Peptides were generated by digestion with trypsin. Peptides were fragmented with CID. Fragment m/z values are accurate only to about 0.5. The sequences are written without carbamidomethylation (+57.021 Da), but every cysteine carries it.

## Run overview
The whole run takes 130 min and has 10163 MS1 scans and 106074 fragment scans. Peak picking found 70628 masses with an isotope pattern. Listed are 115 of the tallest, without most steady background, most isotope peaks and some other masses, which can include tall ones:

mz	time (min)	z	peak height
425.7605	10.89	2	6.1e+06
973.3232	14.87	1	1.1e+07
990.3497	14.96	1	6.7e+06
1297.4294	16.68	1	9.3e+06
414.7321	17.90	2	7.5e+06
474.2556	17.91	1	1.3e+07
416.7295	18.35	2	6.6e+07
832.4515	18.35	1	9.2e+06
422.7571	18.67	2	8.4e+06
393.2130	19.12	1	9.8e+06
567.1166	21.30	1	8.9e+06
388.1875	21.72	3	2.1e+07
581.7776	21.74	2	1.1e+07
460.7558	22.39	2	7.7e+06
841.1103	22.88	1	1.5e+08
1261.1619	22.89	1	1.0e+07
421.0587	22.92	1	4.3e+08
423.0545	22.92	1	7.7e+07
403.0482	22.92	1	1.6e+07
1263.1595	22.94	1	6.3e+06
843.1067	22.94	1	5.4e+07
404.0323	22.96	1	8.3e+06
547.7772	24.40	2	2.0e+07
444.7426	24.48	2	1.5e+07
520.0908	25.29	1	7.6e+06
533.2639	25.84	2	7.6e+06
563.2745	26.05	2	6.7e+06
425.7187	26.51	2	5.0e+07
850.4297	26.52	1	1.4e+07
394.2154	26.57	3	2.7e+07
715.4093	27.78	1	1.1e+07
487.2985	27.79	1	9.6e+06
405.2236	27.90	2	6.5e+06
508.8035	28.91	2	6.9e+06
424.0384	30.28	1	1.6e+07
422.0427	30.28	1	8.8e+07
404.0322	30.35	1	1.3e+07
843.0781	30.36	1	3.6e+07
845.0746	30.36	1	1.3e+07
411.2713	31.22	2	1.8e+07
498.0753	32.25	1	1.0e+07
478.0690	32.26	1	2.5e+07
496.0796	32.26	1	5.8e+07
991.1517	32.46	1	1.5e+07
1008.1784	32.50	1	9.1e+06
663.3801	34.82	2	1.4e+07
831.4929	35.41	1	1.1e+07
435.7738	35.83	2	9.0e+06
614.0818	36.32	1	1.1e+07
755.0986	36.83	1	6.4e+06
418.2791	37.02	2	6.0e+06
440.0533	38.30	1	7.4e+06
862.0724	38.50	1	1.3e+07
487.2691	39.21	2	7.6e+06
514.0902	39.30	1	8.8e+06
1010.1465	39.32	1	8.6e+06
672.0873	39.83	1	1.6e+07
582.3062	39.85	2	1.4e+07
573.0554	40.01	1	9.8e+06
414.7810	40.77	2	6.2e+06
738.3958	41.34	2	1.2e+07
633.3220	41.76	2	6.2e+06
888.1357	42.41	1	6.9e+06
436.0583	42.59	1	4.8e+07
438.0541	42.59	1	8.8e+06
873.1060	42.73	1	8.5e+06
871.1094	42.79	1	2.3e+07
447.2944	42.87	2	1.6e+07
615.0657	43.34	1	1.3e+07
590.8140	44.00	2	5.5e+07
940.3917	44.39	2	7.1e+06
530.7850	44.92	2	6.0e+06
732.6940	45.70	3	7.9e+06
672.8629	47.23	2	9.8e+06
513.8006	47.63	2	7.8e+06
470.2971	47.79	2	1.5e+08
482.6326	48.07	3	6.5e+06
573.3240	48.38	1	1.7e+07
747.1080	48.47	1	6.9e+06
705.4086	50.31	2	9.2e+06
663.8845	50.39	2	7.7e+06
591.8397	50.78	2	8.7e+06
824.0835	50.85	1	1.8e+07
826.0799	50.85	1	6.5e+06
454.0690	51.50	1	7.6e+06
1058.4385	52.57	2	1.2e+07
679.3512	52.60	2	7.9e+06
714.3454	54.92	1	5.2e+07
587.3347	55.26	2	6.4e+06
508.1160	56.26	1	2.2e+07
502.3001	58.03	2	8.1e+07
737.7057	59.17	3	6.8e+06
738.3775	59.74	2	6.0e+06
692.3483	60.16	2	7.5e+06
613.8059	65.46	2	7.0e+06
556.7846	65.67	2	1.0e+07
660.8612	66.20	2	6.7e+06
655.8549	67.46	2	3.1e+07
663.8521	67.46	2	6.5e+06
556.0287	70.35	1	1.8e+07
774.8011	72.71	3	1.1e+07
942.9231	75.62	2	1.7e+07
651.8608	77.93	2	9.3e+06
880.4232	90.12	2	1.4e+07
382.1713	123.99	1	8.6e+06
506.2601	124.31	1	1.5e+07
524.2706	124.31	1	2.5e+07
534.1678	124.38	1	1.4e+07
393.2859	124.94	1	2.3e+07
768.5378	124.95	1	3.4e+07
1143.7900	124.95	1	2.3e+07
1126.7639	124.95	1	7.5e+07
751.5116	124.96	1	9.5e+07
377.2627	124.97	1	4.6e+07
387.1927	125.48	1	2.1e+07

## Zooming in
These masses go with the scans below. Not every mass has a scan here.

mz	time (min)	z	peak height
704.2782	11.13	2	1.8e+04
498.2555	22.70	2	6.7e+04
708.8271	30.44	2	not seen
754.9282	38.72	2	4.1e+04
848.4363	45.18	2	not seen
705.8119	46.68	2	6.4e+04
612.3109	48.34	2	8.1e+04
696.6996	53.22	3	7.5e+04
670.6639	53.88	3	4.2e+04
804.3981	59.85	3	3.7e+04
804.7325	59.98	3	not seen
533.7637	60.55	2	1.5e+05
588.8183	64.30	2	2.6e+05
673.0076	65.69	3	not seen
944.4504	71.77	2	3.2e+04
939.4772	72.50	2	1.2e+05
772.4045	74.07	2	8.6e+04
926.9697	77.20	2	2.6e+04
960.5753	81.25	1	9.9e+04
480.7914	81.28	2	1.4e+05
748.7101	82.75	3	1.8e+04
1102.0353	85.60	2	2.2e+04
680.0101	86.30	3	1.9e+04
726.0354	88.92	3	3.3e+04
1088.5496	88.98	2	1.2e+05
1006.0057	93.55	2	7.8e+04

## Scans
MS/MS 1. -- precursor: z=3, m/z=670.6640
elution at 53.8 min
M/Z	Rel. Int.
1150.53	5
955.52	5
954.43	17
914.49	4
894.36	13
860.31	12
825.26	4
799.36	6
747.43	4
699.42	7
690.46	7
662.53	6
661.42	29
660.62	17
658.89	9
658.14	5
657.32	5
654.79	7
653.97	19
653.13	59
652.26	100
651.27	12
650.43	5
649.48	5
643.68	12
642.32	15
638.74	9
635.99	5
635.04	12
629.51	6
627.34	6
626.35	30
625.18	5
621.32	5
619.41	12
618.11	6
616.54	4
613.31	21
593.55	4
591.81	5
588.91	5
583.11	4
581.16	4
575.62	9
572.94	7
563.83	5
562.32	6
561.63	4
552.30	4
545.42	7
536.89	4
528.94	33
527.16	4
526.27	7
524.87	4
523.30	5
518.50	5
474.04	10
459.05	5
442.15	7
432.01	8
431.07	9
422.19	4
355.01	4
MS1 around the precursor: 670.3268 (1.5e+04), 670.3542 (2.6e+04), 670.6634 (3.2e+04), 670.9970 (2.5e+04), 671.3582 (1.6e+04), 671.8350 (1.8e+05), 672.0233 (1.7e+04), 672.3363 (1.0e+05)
Top candidate: LNMHDTIEPVSCPVELR
Estimated probability: 99%
Could also be: none
Ion assignments: y7 2+ (431.07) | b9 2+ (526.27) | y9 2+ (528.94) | b10 2+ (575.62) | y5 (613.31) | b11 2+ (619.41) | b12 2+ (699.42) | b7 (825.26) | y7 (860.31) | b8 (954.43) | b8 isotope (955.52) | b10 (1150.53)

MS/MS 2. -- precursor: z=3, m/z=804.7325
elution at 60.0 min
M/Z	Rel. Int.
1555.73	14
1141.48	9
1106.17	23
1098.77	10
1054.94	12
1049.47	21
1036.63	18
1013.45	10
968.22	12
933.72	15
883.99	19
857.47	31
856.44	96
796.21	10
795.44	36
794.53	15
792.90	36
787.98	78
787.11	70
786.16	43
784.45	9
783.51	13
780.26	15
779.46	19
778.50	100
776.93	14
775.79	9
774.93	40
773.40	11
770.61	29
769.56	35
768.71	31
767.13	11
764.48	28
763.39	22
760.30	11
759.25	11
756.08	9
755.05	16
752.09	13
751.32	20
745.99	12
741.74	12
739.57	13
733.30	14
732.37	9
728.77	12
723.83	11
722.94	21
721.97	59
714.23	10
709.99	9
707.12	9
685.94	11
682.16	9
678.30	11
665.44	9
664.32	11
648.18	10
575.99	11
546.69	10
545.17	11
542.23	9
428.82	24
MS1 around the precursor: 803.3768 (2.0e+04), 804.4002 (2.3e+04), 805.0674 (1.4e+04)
Top candidate: VTLYQDAHVNEGDLPDVQLER selected as M+1
Estimated probability: 99%
Could also be: none
Ion assignments: y7 2+ (428.82) | y4 (545.17) | b12 2+ (664.32) | b13 2+ (721.97) | y6 (759.25) | a7 (763.39) | b14-H2O 2+ (769.56) | b7-H2O (773.40) | b14 2+ (778.50) | y7 (856.44) | y7 isotope (857.47) | y17 2+ (968.22) | y18 2+ (1049.47) | b19 2+ (1054.94) | y19 2+ (1106.17) | b10 or y10 (1141.48) | b14 (1555.73)

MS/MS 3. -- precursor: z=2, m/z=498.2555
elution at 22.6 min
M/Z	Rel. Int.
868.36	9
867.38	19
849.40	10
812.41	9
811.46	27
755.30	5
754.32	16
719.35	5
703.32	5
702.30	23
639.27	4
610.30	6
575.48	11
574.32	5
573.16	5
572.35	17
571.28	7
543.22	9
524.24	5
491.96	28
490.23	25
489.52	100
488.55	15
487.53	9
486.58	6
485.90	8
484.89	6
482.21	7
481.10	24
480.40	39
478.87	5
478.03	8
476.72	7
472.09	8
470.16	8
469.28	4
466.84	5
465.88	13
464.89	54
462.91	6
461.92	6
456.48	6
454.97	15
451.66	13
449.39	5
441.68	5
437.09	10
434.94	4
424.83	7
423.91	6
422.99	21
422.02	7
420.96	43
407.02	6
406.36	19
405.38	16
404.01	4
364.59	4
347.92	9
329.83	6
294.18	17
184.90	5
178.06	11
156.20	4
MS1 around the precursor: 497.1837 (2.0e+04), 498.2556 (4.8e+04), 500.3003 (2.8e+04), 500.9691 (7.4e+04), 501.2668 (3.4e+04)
Top candidate: KLDDTEFK
Estimated probability: 95%
Could also be: none
Ion assignments: y2 (294.18) | b4 (472.09) | prec-H2O 2+ (489.52) | y4 (524.24) | y5 (639.27) | b6 (702.30) | b6 isotope (703.32) | y6 (754.32) | y6 isotope (755.30) | b7 (849.40) | y7 (867.38) | y7 isotope (868.36)

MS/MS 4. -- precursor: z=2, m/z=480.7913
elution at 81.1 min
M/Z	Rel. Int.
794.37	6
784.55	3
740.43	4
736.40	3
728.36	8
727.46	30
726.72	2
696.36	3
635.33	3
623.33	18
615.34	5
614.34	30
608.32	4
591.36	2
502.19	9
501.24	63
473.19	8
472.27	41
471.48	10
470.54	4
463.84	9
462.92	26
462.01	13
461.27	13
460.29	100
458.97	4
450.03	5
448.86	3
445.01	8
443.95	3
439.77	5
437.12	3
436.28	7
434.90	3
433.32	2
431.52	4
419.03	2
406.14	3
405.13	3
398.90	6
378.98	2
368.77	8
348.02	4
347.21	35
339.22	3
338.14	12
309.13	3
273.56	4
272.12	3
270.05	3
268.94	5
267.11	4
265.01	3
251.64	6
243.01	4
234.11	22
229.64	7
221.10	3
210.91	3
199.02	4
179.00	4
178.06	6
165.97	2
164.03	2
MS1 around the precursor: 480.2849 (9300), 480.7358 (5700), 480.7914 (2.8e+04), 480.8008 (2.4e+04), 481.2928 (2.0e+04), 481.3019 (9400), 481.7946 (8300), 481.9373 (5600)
Top candidate: (-17.03)-QILYLISK
Estimated probability: 95%
Could also be: none
Ion assignments: y2 (234.11) | b3 (338.14) | y3 (347.21) | y6 2+ (368.77) | y4 (460.29) | y4 isotope (461.27) | b4 (501.24) | b4 isotope (502.19) | b5 (614.34) | b5 isotope (615.34) | y5 (623.33) | b6 (727.46) | b6 isotope (728.36) | y6 (736.40)

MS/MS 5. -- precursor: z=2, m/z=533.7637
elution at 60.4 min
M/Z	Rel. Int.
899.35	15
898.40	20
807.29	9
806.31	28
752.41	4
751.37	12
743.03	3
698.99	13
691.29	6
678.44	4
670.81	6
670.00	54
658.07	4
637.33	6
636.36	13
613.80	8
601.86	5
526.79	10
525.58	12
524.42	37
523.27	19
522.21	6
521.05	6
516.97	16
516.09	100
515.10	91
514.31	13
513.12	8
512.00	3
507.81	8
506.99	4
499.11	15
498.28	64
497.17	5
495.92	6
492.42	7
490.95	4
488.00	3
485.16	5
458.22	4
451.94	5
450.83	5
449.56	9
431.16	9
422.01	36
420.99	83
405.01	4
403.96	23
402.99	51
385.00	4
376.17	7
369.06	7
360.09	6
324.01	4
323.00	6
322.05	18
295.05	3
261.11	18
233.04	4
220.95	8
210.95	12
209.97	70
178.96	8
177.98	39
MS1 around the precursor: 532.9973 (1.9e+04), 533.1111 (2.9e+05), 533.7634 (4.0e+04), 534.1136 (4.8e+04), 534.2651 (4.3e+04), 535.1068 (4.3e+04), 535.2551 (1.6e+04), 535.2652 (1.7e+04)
Top candidate: APFDLFDNK
Estimated probability: 99%
Could also be: none
Ion assignments: y2 (261.11) | y3 (376.17) | b4 (431.16) | y8 2+ (498.28) | y4 (523.27) | prec-H2O 2+ (524.42) | y5 (636.36) | y5 isotope (637.33) | b6 (691.29) | y6 (751.37) | y6 isotope (752.41) | b7 (806.31) | b7 isotope (807.29) | y7 (898.40)

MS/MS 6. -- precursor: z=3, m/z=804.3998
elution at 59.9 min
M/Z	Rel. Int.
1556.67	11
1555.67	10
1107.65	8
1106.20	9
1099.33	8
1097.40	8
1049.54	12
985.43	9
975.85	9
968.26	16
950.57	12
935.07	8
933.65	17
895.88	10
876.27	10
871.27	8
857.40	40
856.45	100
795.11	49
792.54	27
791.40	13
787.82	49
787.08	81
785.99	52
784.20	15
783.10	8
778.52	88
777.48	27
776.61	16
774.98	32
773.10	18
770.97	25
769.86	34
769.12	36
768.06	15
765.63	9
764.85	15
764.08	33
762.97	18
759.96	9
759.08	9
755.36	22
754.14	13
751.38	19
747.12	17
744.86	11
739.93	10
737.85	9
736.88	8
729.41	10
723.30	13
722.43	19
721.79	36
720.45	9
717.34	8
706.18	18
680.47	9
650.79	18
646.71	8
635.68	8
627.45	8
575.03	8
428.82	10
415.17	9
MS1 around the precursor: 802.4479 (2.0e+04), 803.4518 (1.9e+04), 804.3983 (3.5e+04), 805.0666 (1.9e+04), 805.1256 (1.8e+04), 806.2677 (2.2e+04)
Top candidate: VTLYQDAHVNEGDLPDVQLER
Estimated probability: 99%
Could also be: none
Ion assignments: y7 2+ (428.82) | b6 (720.45) | b13 2+ (721.79) | y19 3+ (737.85) | b14-H2O 2+ or b14-NH3 2+ (769.86) | b14 2+ (778.52) | b7 (791.40) | y7 (856.45) | y7 isotope (857.40) | y17 2+ (968.26) | y18 2+ (1049.54) | y19 2+ (1106.20) | b14 (1555.67) | b14 isotope (1556.67)

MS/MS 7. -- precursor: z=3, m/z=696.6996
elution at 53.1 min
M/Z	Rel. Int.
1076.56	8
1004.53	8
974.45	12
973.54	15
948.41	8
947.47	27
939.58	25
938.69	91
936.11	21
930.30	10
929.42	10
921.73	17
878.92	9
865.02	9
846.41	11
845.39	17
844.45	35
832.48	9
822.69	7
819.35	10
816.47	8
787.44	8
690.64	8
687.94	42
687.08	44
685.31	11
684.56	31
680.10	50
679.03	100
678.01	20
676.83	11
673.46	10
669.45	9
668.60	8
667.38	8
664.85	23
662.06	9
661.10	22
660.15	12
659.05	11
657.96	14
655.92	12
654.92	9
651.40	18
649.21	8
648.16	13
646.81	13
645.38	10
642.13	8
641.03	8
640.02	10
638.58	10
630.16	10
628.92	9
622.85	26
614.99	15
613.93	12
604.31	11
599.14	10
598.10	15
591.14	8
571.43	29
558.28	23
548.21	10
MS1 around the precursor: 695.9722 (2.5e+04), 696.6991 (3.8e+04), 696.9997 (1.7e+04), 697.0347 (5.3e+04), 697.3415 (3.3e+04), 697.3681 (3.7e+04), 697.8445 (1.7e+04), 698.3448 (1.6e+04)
Top candidate: LVSQKFEDPAEGEDVLIAK
Estimated probability: 99%
Could also be: none
Ion assignments: b10 2+ (558.28) | y11 2+ (571.43) | b11 2+ (622.85) | y12 2+ (628.92) | b12 2+ (651.40) | prec-H2O 3+ (690.64) | y7 (787.44) | b7 (832.48) | y8 (844.45) | y8 isotope (845.39) | b8-H2O or y17-H2O 2+ (929.42) | b17 2+ (936.11) | y17 2+ (938.69) | b8 (947.47) | b8 isotope (948.41) | y9 (973.54) | y9 isotope (974.45)

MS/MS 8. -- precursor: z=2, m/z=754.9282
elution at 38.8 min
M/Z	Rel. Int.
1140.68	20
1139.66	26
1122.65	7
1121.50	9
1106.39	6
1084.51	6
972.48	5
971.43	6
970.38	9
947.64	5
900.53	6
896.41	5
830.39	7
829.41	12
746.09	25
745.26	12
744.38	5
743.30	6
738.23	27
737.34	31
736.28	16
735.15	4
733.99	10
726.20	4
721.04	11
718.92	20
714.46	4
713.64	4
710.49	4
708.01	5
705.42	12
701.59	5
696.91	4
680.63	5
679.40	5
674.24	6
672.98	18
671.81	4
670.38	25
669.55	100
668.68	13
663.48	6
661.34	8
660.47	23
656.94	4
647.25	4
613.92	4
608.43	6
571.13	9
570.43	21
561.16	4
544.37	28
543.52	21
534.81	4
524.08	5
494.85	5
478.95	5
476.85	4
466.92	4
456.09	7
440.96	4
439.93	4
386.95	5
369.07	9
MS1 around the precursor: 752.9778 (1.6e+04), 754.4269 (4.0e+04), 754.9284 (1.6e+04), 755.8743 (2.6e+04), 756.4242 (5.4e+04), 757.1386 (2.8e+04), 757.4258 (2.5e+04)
Top candidate: VAPTPAAAPVAAASSVK selected as M+1
Estimated probability: 80%
Could also be: none
Ion assignments: b4 (369.07) | y6-H2O (544.37) | y13 2+ (570.43) | b7 (608.43) | y15-H2O 2+ (660.47) | y15 2+ (669.55) | b8 (679.40) | y8-H2O (714.46) | prec-H2O 2+ (745.26) | y9 (829.41) | y9 isotope (830.39) | y10 (900.53) | y13-H2O (1121.50) | y13 (1139.66) | y13 isotope (1140.68)

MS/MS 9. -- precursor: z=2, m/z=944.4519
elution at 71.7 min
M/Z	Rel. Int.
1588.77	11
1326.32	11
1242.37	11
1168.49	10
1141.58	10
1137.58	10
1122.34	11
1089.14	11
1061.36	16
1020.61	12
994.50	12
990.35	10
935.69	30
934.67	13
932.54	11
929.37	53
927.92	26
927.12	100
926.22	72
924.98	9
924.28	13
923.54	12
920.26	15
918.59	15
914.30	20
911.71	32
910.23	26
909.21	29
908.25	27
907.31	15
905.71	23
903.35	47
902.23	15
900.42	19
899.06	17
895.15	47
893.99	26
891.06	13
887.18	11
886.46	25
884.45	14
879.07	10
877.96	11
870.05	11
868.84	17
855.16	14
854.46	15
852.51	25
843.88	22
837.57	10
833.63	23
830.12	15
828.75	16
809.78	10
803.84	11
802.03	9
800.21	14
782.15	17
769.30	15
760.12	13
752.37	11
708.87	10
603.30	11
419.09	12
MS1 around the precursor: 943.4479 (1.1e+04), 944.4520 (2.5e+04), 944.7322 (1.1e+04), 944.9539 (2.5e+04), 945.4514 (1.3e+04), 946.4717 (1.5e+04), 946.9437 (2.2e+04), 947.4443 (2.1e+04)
Top candidate: NSVSGSGGTFSFNNLFPR
Estimated probability: 90%
Could also be: none
Ion assignments: y3 (419.09) | y16 2+ (843.88) | y7 (907.31) | prec-H2O 2+ (935.69) | y8 (994.50) | y9 (1141.58) | b13 or y10 (1242.37)

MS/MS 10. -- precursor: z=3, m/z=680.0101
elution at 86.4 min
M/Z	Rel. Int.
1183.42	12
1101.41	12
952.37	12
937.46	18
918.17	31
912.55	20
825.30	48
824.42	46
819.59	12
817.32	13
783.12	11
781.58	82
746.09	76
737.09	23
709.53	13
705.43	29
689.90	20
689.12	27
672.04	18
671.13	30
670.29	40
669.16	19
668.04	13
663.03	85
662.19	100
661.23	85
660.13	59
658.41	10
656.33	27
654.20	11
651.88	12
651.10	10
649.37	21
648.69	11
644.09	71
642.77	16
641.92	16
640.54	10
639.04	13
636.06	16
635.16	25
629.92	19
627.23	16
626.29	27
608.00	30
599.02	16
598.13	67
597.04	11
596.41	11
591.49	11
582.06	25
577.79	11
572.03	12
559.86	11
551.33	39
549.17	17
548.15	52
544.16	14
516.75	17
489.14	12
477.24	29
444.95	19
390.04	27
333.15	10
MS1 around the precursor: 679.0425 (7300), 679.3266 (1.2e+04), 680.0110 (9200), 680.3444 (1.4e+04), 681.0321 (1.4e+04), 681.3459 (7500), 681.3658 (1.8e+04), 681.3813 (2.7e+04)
Top candidate: LGETQDIAMAALYLASDAGK
Estimated probability: 90%
Could also be: none
Ion assignments: y4 (390.04) | y5 (477.24) | y6 (548.15) | y6 isotope (549.17) | b11 2+ (551.33) | b12 2+ (608.00) | b6 (644.09) | y7 (661.23) | b14 2+ (746.09) | b15 2+ (781.58) | y16 2+ (819.59) | y8 (824.42) | b16 2+ (825.30) | b18 2+ (918.17) | y9 (937.46) | b11 (1101.41)

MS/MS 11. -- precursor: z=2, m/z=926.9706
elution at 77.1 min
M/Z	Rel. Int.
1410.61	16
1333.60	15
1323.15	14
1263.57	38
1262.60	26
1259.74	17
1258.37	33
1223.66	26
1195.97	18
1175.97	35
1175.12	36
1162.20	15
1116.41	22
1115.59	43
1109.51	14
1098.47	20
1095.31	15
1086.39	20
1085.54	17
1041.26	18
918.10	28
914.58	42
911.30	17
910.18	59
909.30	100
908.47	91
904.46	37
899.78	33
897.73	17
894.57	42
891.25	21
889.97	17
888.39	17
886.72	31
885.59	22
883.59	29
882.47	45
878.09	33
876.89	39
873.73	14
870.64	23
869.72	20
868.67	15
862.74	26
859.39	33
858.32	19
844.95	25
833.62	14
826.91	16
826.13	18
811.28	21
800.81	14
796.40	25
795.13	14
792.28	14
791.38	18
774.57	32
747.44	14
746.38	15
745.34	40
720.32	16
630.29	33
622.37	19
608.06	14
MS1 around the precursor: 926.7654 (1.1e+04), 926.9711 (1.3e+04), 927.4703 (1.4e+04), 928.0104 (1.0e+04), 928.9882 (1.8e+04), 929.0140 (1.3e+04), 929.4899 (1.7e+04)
Top candidate: EAATFAFGSILDGPSLEK
Estimated probability: 99%
Could also be: none
Ion assignments: y6 (630.29) | b7-H2O (720.32) | y7 (745.34) | y7 isotope (746.38) | y15 2+ (791.38) | y8 (858.32) | b9 (882.47) | b9 isotope (883.59) | prec-H2O 2+ (918.10) | y11 (1115.59) | y11 isotope (1116.41) | b12 (1223.66) | y12 or b13-H2O (1262.60) | y13 (1333.60)

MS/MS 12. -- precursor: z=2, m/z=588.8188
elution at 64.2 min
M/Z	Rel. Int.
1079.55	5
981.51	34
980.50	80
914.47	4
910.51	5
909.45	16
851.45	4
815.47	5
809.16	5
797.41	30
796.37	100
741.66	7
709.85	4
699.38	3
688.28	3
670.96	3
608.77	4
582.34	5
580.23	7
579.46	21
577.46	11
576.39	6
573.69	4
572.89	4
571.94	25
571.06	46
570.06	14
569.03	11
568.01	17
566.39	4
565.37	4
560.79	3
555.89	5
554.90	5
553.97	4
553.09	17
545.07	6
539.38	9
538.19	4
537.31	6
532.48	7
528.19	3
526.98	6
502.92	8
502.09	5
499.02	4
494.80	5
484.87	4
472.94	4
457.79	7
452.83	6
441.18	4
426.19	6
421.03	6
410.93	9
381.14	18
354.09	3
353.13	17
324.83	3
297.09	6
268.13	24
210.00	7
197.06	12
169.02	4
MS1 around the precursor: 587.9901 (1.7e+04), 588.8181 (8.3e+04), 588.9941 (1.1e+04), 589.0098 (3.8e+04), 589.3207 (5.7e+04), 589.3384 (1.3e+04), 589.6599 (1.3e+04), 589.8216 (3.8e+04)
Top candidate: PVALPEEFFK
Estimated probability: 99%
Could also be: none
Ion assignments: a2 (169.02) | b2 (197.06) | b3 (268.13) | a4 (353.13) | b4 (381.14) | y3 (441.18) | y4 (570.06) | y5 (699.38) | y6 (796.37) | y6 isotope (797.41) | y7 (909.45) | y7 isotope (910.51) | y8 (980.50) | y8 isotope (981.51) | y9 (1079.55)

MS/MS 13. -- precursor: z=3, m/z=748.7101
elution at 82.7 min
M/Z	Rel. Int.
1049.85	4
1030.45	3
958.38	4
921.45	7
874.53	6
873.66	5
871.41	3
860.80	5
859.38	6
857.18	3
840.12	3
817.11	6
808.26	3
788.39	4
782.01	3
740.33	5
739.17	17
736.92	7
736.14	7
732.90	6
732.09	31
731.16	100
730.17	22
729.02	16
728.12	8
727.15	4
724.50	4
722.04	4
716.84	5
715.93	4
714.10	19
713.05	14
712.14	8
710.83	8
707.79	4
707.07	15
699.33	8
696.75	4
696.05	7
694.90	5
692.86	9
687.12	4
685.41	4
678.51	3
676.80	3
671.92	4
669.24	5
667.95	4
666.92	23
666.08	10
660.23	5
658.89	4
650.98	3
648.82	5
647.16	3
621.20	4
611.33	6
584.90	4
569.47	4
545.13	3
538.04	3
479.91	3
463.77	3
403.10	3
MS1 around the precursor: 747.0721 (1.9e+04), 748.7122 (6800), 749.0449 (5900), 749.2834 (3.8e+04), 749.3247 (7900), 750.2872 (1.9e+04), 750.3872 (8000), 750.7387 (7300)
Top candidate: LAAEILMQNWDVAQEELNR selected as M+1
Estimated probability: 90%
Could also be: none
Ion assignments: b6 (611.33) | b12 2+ (692.86) | b13 2+ (728.12) | y6 (788.39) | y7 (859.38)

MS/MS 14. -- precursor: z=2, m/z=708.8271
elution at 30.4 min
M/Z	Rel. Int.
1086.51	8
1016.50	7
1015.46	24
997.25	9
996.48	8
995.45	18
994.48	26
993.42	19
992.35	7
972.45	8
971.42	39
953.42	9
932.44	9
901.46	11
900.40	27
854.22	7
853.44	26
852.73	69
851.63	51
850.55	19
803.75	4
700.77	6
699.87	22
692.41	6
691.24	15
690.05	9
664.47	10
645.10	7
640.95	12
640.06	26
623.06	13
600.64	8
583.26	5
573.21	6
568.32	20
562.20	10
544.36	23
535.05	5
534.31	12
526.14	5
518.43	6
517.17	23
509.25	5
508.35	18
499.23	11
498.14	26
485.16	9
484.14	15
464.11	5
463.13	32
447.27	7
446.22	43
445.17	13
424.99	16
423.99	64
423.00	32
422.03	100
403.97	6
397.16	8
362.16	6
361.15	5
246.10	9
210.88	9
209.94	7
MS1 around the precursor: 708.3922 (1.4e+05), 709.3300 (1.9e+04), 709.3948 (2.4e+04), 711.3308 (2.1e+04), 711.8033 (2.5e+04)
Top candidate: ATASADPEDIPSDK
Estimated probability: 90%
Could also be: none
Ion assignments: y4 (446.22) | y4 isotope (447.27) | y9 2+ (508.35) | b6 (517.17) | y12 2+ (623.06) | prec-H2O 2+ (699.87) | y8 (900.40) | y8 isotope (901.46) | b10-H2O (953.42) | b10 (971.42) | b10 isotope (972.45) | y9 (1015.46) | y9 isotope (1016.50) | y10 (1086.51)

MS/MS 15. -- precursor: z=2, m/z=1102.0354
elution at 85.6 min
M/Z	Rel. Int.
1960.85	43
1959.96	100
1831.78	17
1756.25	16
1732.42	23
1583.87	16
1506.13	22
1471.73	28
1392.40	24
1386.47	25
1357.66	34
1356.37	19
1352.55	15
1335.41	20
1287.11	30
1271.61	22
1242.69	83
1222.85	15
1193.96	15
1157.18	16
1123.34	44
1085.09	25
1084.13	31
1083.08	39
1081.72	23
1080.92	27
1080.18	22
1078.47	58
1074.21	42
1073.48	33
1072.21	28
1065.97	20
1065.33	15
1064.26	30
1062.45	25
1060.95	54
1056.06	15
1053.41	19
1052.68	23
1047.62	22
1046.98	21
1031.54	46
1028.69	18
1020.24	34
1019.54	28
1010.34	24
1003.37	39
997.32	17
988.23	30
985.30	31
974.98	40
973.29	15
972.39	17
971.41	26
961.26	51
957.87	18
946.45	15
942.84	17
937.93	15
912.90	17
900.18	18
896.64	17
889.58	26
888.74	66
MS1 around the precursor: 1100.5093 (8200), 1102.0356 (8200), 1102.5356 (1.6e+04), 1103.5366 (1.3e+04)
Top candidate: VCCLSILDPGDSDIITTVPQ
Estimated probability: 90%
Could also be: none
Ion assignments: b8 (961.26) | y12 (1242.69) | y13 (1357.66) | y15 (1583.87) | b18 (1959.96) | b18 isotope (1960.85)

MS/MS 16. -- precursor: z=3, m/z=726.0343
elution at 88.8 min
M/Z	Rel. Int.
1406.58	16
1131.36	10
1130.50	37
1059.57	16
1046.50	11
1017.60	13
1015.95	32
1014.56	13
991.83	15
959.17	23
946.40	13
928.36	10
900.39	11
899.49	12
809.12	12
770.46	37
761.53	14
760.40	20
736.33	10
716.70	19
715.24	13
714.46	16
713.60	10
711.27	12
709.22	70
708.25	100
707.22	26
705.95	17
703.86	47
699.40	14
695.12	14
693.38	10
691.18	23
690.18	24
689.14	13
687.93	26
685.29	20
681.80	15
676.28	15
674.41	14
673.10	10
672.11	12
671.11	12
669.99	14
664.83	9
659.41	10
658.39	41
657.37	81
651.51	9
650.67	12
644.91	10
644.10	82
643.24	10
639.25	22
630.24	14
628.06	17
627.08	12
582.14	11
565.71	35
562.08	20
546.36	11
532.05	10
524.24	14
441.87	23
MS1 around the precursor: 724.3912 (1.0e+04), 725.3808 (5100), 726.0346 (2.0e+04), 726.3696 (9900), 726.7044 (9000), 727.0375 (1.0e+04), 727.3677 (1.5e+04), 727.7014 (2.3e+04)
Top candidate: AADSSNTDLALAFELPGGWLK
Estimated probability: 99%
Could also be: none
Ion assignments: b6 (546.36) | b12 2+ (565.71) | b7-NH3 or b13-H2O 2+ (630.24) | b13 2+ or y6-H2O (639.25) | y6 (657.37) | y6 isotope (658.39) | b14 2+ (703.86) | y13 2+ (708.25) | b15 2+ (760.40) | y7 (770.46) | b16 2+ (809.12) | y8 (899.49) | b10 (946.40) | b19 2+ (959.17) | b20 2+ (1015.95) | y19 2+ (1017.60) | y9 (1046.50) | b11 (1059.57) | b12 (1130.50) | b12 isotope (1131.36) | b14 (1406.58)

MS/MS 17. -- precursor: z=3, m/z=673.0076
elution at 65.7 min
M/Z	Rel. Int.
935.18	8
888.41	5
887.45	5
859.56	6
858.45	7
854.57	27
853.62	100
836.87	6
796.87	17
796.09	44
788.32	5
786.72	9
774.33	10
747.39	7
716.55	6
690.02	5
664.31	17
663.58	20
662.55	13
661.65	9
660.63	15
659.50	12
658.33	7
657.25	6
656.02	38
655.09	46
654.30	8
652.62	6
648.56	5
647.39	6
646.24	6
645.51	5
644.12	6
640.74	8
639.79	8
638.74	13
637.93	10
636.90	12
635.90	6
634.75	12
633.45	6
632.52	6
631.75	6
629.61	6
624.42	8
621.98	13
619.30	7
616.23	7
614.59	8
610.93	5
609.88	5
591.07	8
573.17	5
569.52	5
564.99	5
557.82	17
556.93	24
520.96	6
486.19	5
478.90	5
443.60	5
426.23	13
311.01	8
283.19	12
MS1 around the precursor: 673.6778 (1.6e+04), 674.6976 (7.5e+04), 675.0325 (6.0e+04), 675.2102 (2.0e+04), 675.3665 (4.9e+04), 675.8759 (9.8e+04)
Top candidate: FYDPDAGHILLDGVDIQK selected as M+1
Estimated probability: 99%
Could also be: none
Ion assignments: a2 (283.19) | b2 (311.01) | b3 (426.23) | b11 2+ (621.98) | y6 (659.50) | y13 2+ (690.02) | y7 (774.33) | y15 2+ (796.09) | y16 2+ (853.62) | y8 (887.45) | y17 2+ (935.18)

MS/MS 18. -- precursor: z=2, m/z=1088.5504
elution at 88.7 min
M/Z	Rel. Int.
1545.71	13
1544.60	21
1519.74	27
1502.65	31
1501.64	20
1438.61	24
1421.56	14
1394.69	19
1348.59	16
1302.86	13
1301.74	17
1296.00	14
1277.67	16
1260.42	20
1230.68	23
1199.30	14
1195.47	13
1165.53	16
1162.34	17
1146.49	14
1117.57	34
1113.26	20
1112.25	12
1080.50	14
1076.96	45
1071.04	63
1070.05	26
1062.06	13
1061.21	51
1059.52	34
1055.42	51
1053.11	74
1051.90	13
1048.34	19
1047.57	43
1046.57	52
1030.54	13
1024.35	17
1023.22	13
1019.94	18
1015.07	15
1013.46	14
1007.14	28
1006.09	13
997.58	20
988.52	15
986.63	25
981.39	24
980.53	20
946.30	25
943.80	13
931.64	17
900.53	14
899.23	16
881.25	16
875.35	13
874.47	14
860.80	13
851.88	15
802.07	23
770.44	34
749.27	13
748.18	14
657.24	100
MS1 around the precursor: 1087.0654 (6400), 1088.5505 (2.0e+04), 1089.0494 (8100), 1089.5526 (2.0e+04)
The same neutral mass as scan 16, in a different charge state and at about the same time. The peaks in common include that scan's b11, y6, y7 and y9.
Top candidate: AADSSNTDLALAFELPGGWLK
Estimated probability: 90%
Could also be: none
Ion assignments: y6 (657.24) | y7 (770.44) | b9 (875.35) | y9 (1046.57) | y9 isotope (1047.57) | y20 2+ (1053.11) | b11 (1059.52) | y10 (1117.57) | y11 (1230.68) | b13 (1277.67) | y12 (1301.74) | y12 isotope (1302.86) | b15-H2O (1501.64) | b15-NH3 (1502.65) | b15 (1519.74)

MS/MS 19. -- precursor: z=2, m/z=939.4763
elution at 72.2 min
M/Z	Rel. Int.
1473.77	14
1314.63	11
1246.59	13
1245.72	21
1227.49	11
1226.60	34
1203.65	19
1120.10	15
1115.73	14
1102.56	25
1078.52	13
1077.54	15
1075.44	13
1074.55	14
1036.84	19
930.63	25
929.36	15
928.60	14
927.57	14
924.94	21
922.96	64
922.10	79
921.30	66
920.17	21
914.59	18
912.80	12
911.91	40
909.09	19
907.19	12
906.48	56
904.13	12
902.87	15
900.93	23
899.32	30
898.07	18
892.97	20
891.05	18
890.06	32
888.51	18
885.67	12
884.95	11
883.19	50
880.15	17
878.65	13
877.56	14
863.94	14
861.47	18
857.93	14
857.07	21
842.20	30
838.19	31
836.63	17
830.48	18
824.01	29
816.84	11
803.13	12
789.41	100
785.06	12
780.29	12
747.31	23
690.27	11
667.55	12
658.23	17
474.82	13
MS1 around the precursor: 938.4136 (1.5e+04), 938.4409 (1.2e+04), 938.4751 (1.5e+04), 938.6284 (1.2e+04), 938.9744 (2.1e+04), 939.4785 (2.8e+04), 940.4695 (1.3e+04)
Top candidate: QEFIDGLQSIGVDSIEK
Estimated probability: 90%
Could also be: none
Ion assignments: b6 or y6 (690.27) | y7 (747.31) | prec-H2O 2+ (930.63) | y12 (1245.72) | y12 isotope (1246.59) | y14 (1473.77)

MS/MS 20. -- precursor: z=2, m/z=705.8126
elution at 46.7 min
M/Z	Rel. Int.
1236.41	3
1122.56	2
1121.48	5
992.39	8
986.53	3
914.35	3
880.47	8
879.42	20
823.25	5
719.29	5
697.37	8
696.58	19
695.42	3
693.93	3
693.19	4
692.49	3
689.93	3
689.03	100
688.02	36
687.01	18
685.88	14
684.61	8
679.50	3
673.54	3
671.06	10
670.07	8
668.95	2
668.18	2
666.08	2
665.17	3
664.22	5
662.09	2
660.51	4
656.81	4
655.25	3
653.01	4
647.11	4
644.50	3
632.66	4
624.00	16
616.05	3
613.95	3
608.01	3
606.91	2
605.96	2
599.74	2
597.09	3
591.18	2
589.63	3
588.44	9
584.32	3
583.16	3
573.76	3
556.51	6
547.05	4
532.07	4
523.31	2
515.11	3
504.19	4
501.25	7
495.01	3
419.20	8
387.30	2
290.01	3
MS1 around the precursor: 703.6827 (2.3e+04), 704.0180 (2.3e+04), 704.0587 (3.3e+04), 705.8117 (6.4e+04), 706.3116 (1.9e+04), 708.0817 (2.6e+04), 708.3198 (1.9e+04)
Top candidate: CEEICMSGGLVR
Estimated probability: 99%
Could also be: none
Ion assignments: b2 (290.01) | y3 (387.30) | b3 (419.20) | y5 (501.25) | a4 (504.19) | b4 (532.07) | y6 (588.44) | y6 isotope (589.63) | a5 (664.22) | prec-H2O 2+ (696.58) | y7 (719.29) | b6 (823.25) | y8 (879.42) | y8 isotope (880.47) | y9 (992.39) | y10 (1121.48) | y10 isotope (1122.56) | b11 (1236.41)

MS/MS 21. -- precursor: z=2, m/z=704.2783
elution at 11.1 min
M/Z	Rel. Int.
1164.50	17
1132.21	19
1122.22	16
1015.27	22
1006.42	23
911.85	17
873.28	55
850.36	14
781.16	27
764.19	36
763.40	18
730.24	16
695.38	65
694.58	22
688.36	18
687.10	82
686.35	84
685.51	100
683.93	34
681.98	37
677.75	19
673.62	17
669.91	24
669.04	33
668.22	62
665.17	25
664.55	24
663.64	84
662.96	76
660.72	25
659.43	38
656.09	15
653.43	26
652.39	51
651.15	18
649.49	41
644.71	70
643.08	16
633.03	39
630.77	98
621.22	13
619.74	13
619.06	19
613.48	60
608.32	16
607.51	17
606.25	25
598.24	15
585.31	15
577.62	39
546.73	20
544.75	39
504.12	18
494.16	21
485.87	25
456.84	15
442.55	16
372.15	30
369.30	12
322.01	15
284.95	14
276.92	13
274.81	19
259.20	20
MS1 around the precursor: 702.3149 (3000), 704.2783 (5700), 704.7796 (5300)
Top candidate: KASGGGDAGGDEEEE
Estimated probability: 90%
Could also be: none
Ion assignments: a3 (259.20) | y2 (276.92) | b14 2+ (630.77) | prec-H2O 2+ (695.38) | y7 (764.19) | b11 (873.28)

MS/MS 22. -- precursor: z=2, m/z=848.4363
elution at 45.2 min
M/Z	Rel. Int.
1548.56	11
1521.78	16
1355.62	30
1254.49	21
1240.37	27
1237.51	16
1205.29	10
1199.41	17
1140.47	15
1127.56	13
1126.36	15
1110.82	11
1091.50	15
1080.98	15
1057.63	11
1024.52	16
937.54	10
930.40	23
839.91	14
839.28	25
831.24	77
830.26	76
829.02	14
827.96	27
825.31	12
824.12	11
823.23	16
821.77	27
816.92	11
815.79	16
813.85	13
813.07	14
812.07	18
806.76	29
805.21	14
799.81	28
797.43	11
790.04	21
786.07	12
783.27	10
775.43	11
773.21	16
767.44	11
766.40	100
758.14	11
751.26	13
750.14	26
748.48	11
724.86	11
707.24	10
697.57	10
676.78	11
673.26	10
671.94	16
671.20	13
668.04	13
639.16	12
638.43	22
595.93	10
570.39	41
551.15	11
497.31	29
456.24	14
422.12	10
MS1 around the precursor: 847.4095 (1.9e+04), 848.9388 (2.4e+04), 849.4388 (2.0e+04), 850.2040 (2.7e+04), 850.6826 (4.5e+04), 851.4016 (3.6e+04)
Top candidate: VQLTNDDGSPVNPAIR
Estimated probability: 99%
Could also be: none
Ion assignments: y4 (456.24) | y5 (570.39) | b6 (671.20) | y7-H2O (748.48) | y7 (766.40) | y7 isotope (767.44) | b8-H2O (825.31) | prec-H2O 2+ (839.28) | b9 (930.40) | b11 (1126.36) | y11 (1140.47) | y12-NH3 (1237.51) | b12 (1240.37) | y12 (1254.49) | y13 (1355.62) | b15 (1521.78)

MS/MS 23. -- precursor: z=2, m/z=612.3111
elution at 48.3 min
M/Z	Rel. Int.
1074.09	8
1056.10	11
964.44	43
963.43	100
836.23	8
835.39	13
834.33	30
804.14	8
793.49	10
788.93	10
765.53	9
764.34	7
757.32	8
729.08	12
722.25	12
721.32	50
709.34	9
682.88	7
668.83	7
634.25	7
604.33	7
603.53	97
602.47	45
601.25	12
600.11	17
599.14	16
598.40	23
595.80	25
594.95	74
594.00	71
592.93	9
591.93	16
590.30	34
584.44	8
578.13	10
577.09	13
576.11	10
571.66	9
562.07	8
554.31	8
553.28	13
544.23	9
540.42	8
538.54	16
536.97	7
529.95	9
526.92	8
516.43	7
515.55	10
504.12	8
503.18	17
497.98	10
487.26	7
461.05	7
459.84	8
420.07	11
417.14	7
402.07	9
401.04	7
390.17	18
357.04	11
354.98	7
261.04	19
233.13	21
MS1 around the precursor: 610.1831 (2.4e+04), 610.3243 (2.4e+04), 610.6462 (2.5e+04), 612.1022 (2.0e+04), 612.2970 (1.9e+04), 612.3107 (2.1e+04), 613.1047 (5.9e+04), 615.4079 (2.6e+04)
Top candidate: FIELSDVGSEK
Estimated probability: 99%
Could also be: none
Ion assignments: a2 (233.13) | b2 (261.04) | b3 (390.17) | y4 (420.07) | b4 (503.18) | b5 (590.30) | prec-H2O 2+ (603.53) | y6 (634.25) | y7 (721.32) | y7 isotope (722.25) | y8 (834.33) | y8 isotope (835.39) | y9 (963.43) | y9 isotope (964.44)

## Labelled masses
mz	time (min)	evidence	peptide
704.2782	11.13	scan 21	KASGGGDAGGDEEEE
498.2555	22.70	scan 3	KLDDTEFK
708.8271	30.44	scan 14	ATASADPEDIPSDK
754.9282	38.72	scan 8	VAPTPAAAPVAAASSVK selected as M+1 (uncertain)
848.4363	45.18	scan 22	VQLTNDDGSPVNPAIR
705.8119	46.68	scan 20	CEEICMSGGLVR
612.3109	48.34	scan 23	FIELSDVGSEK
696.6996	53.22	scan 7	LVSQKFEDPAEGEDVLIAK
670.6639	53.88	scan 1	LNMHDTIEPVSCPVELR
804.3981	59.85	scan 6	VTLYQDAHVNEGDLPDVQLER
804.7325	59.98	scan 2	VTLYQDAHVNEGDLPDVQLER selected as M+1
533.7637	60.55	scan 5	APFDLFDNK
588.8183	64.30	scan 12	PVALPEEFFK
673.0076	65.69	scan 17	FYDPDAGHILLDGVDIQK selected as M+1
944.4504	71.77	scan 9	NSVSGSGGTFSFNNLFPR
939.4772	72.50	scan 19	QEFIDGLQSIGVDSIEK
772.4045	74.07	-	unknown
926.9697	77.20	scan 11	EAATFAFGSILDGPSLEK
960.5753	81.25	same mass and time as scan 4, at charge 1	(-17.03)-QILYLISK
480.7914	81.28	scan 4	(-17.03)-QILYLISK
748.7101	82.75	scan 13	LAAEILMQNWDVAQEELNR selected as M+1
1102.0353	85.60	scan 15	VCCLSILDPGDSDIITTVPQ
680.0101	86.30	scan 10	LGETQDIAMAALYLASDAGK
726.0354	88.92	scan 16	AADSSNTDLALAFELPGGWLK
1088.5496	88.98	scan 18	AADSSNTDLALAFELPGGWLK
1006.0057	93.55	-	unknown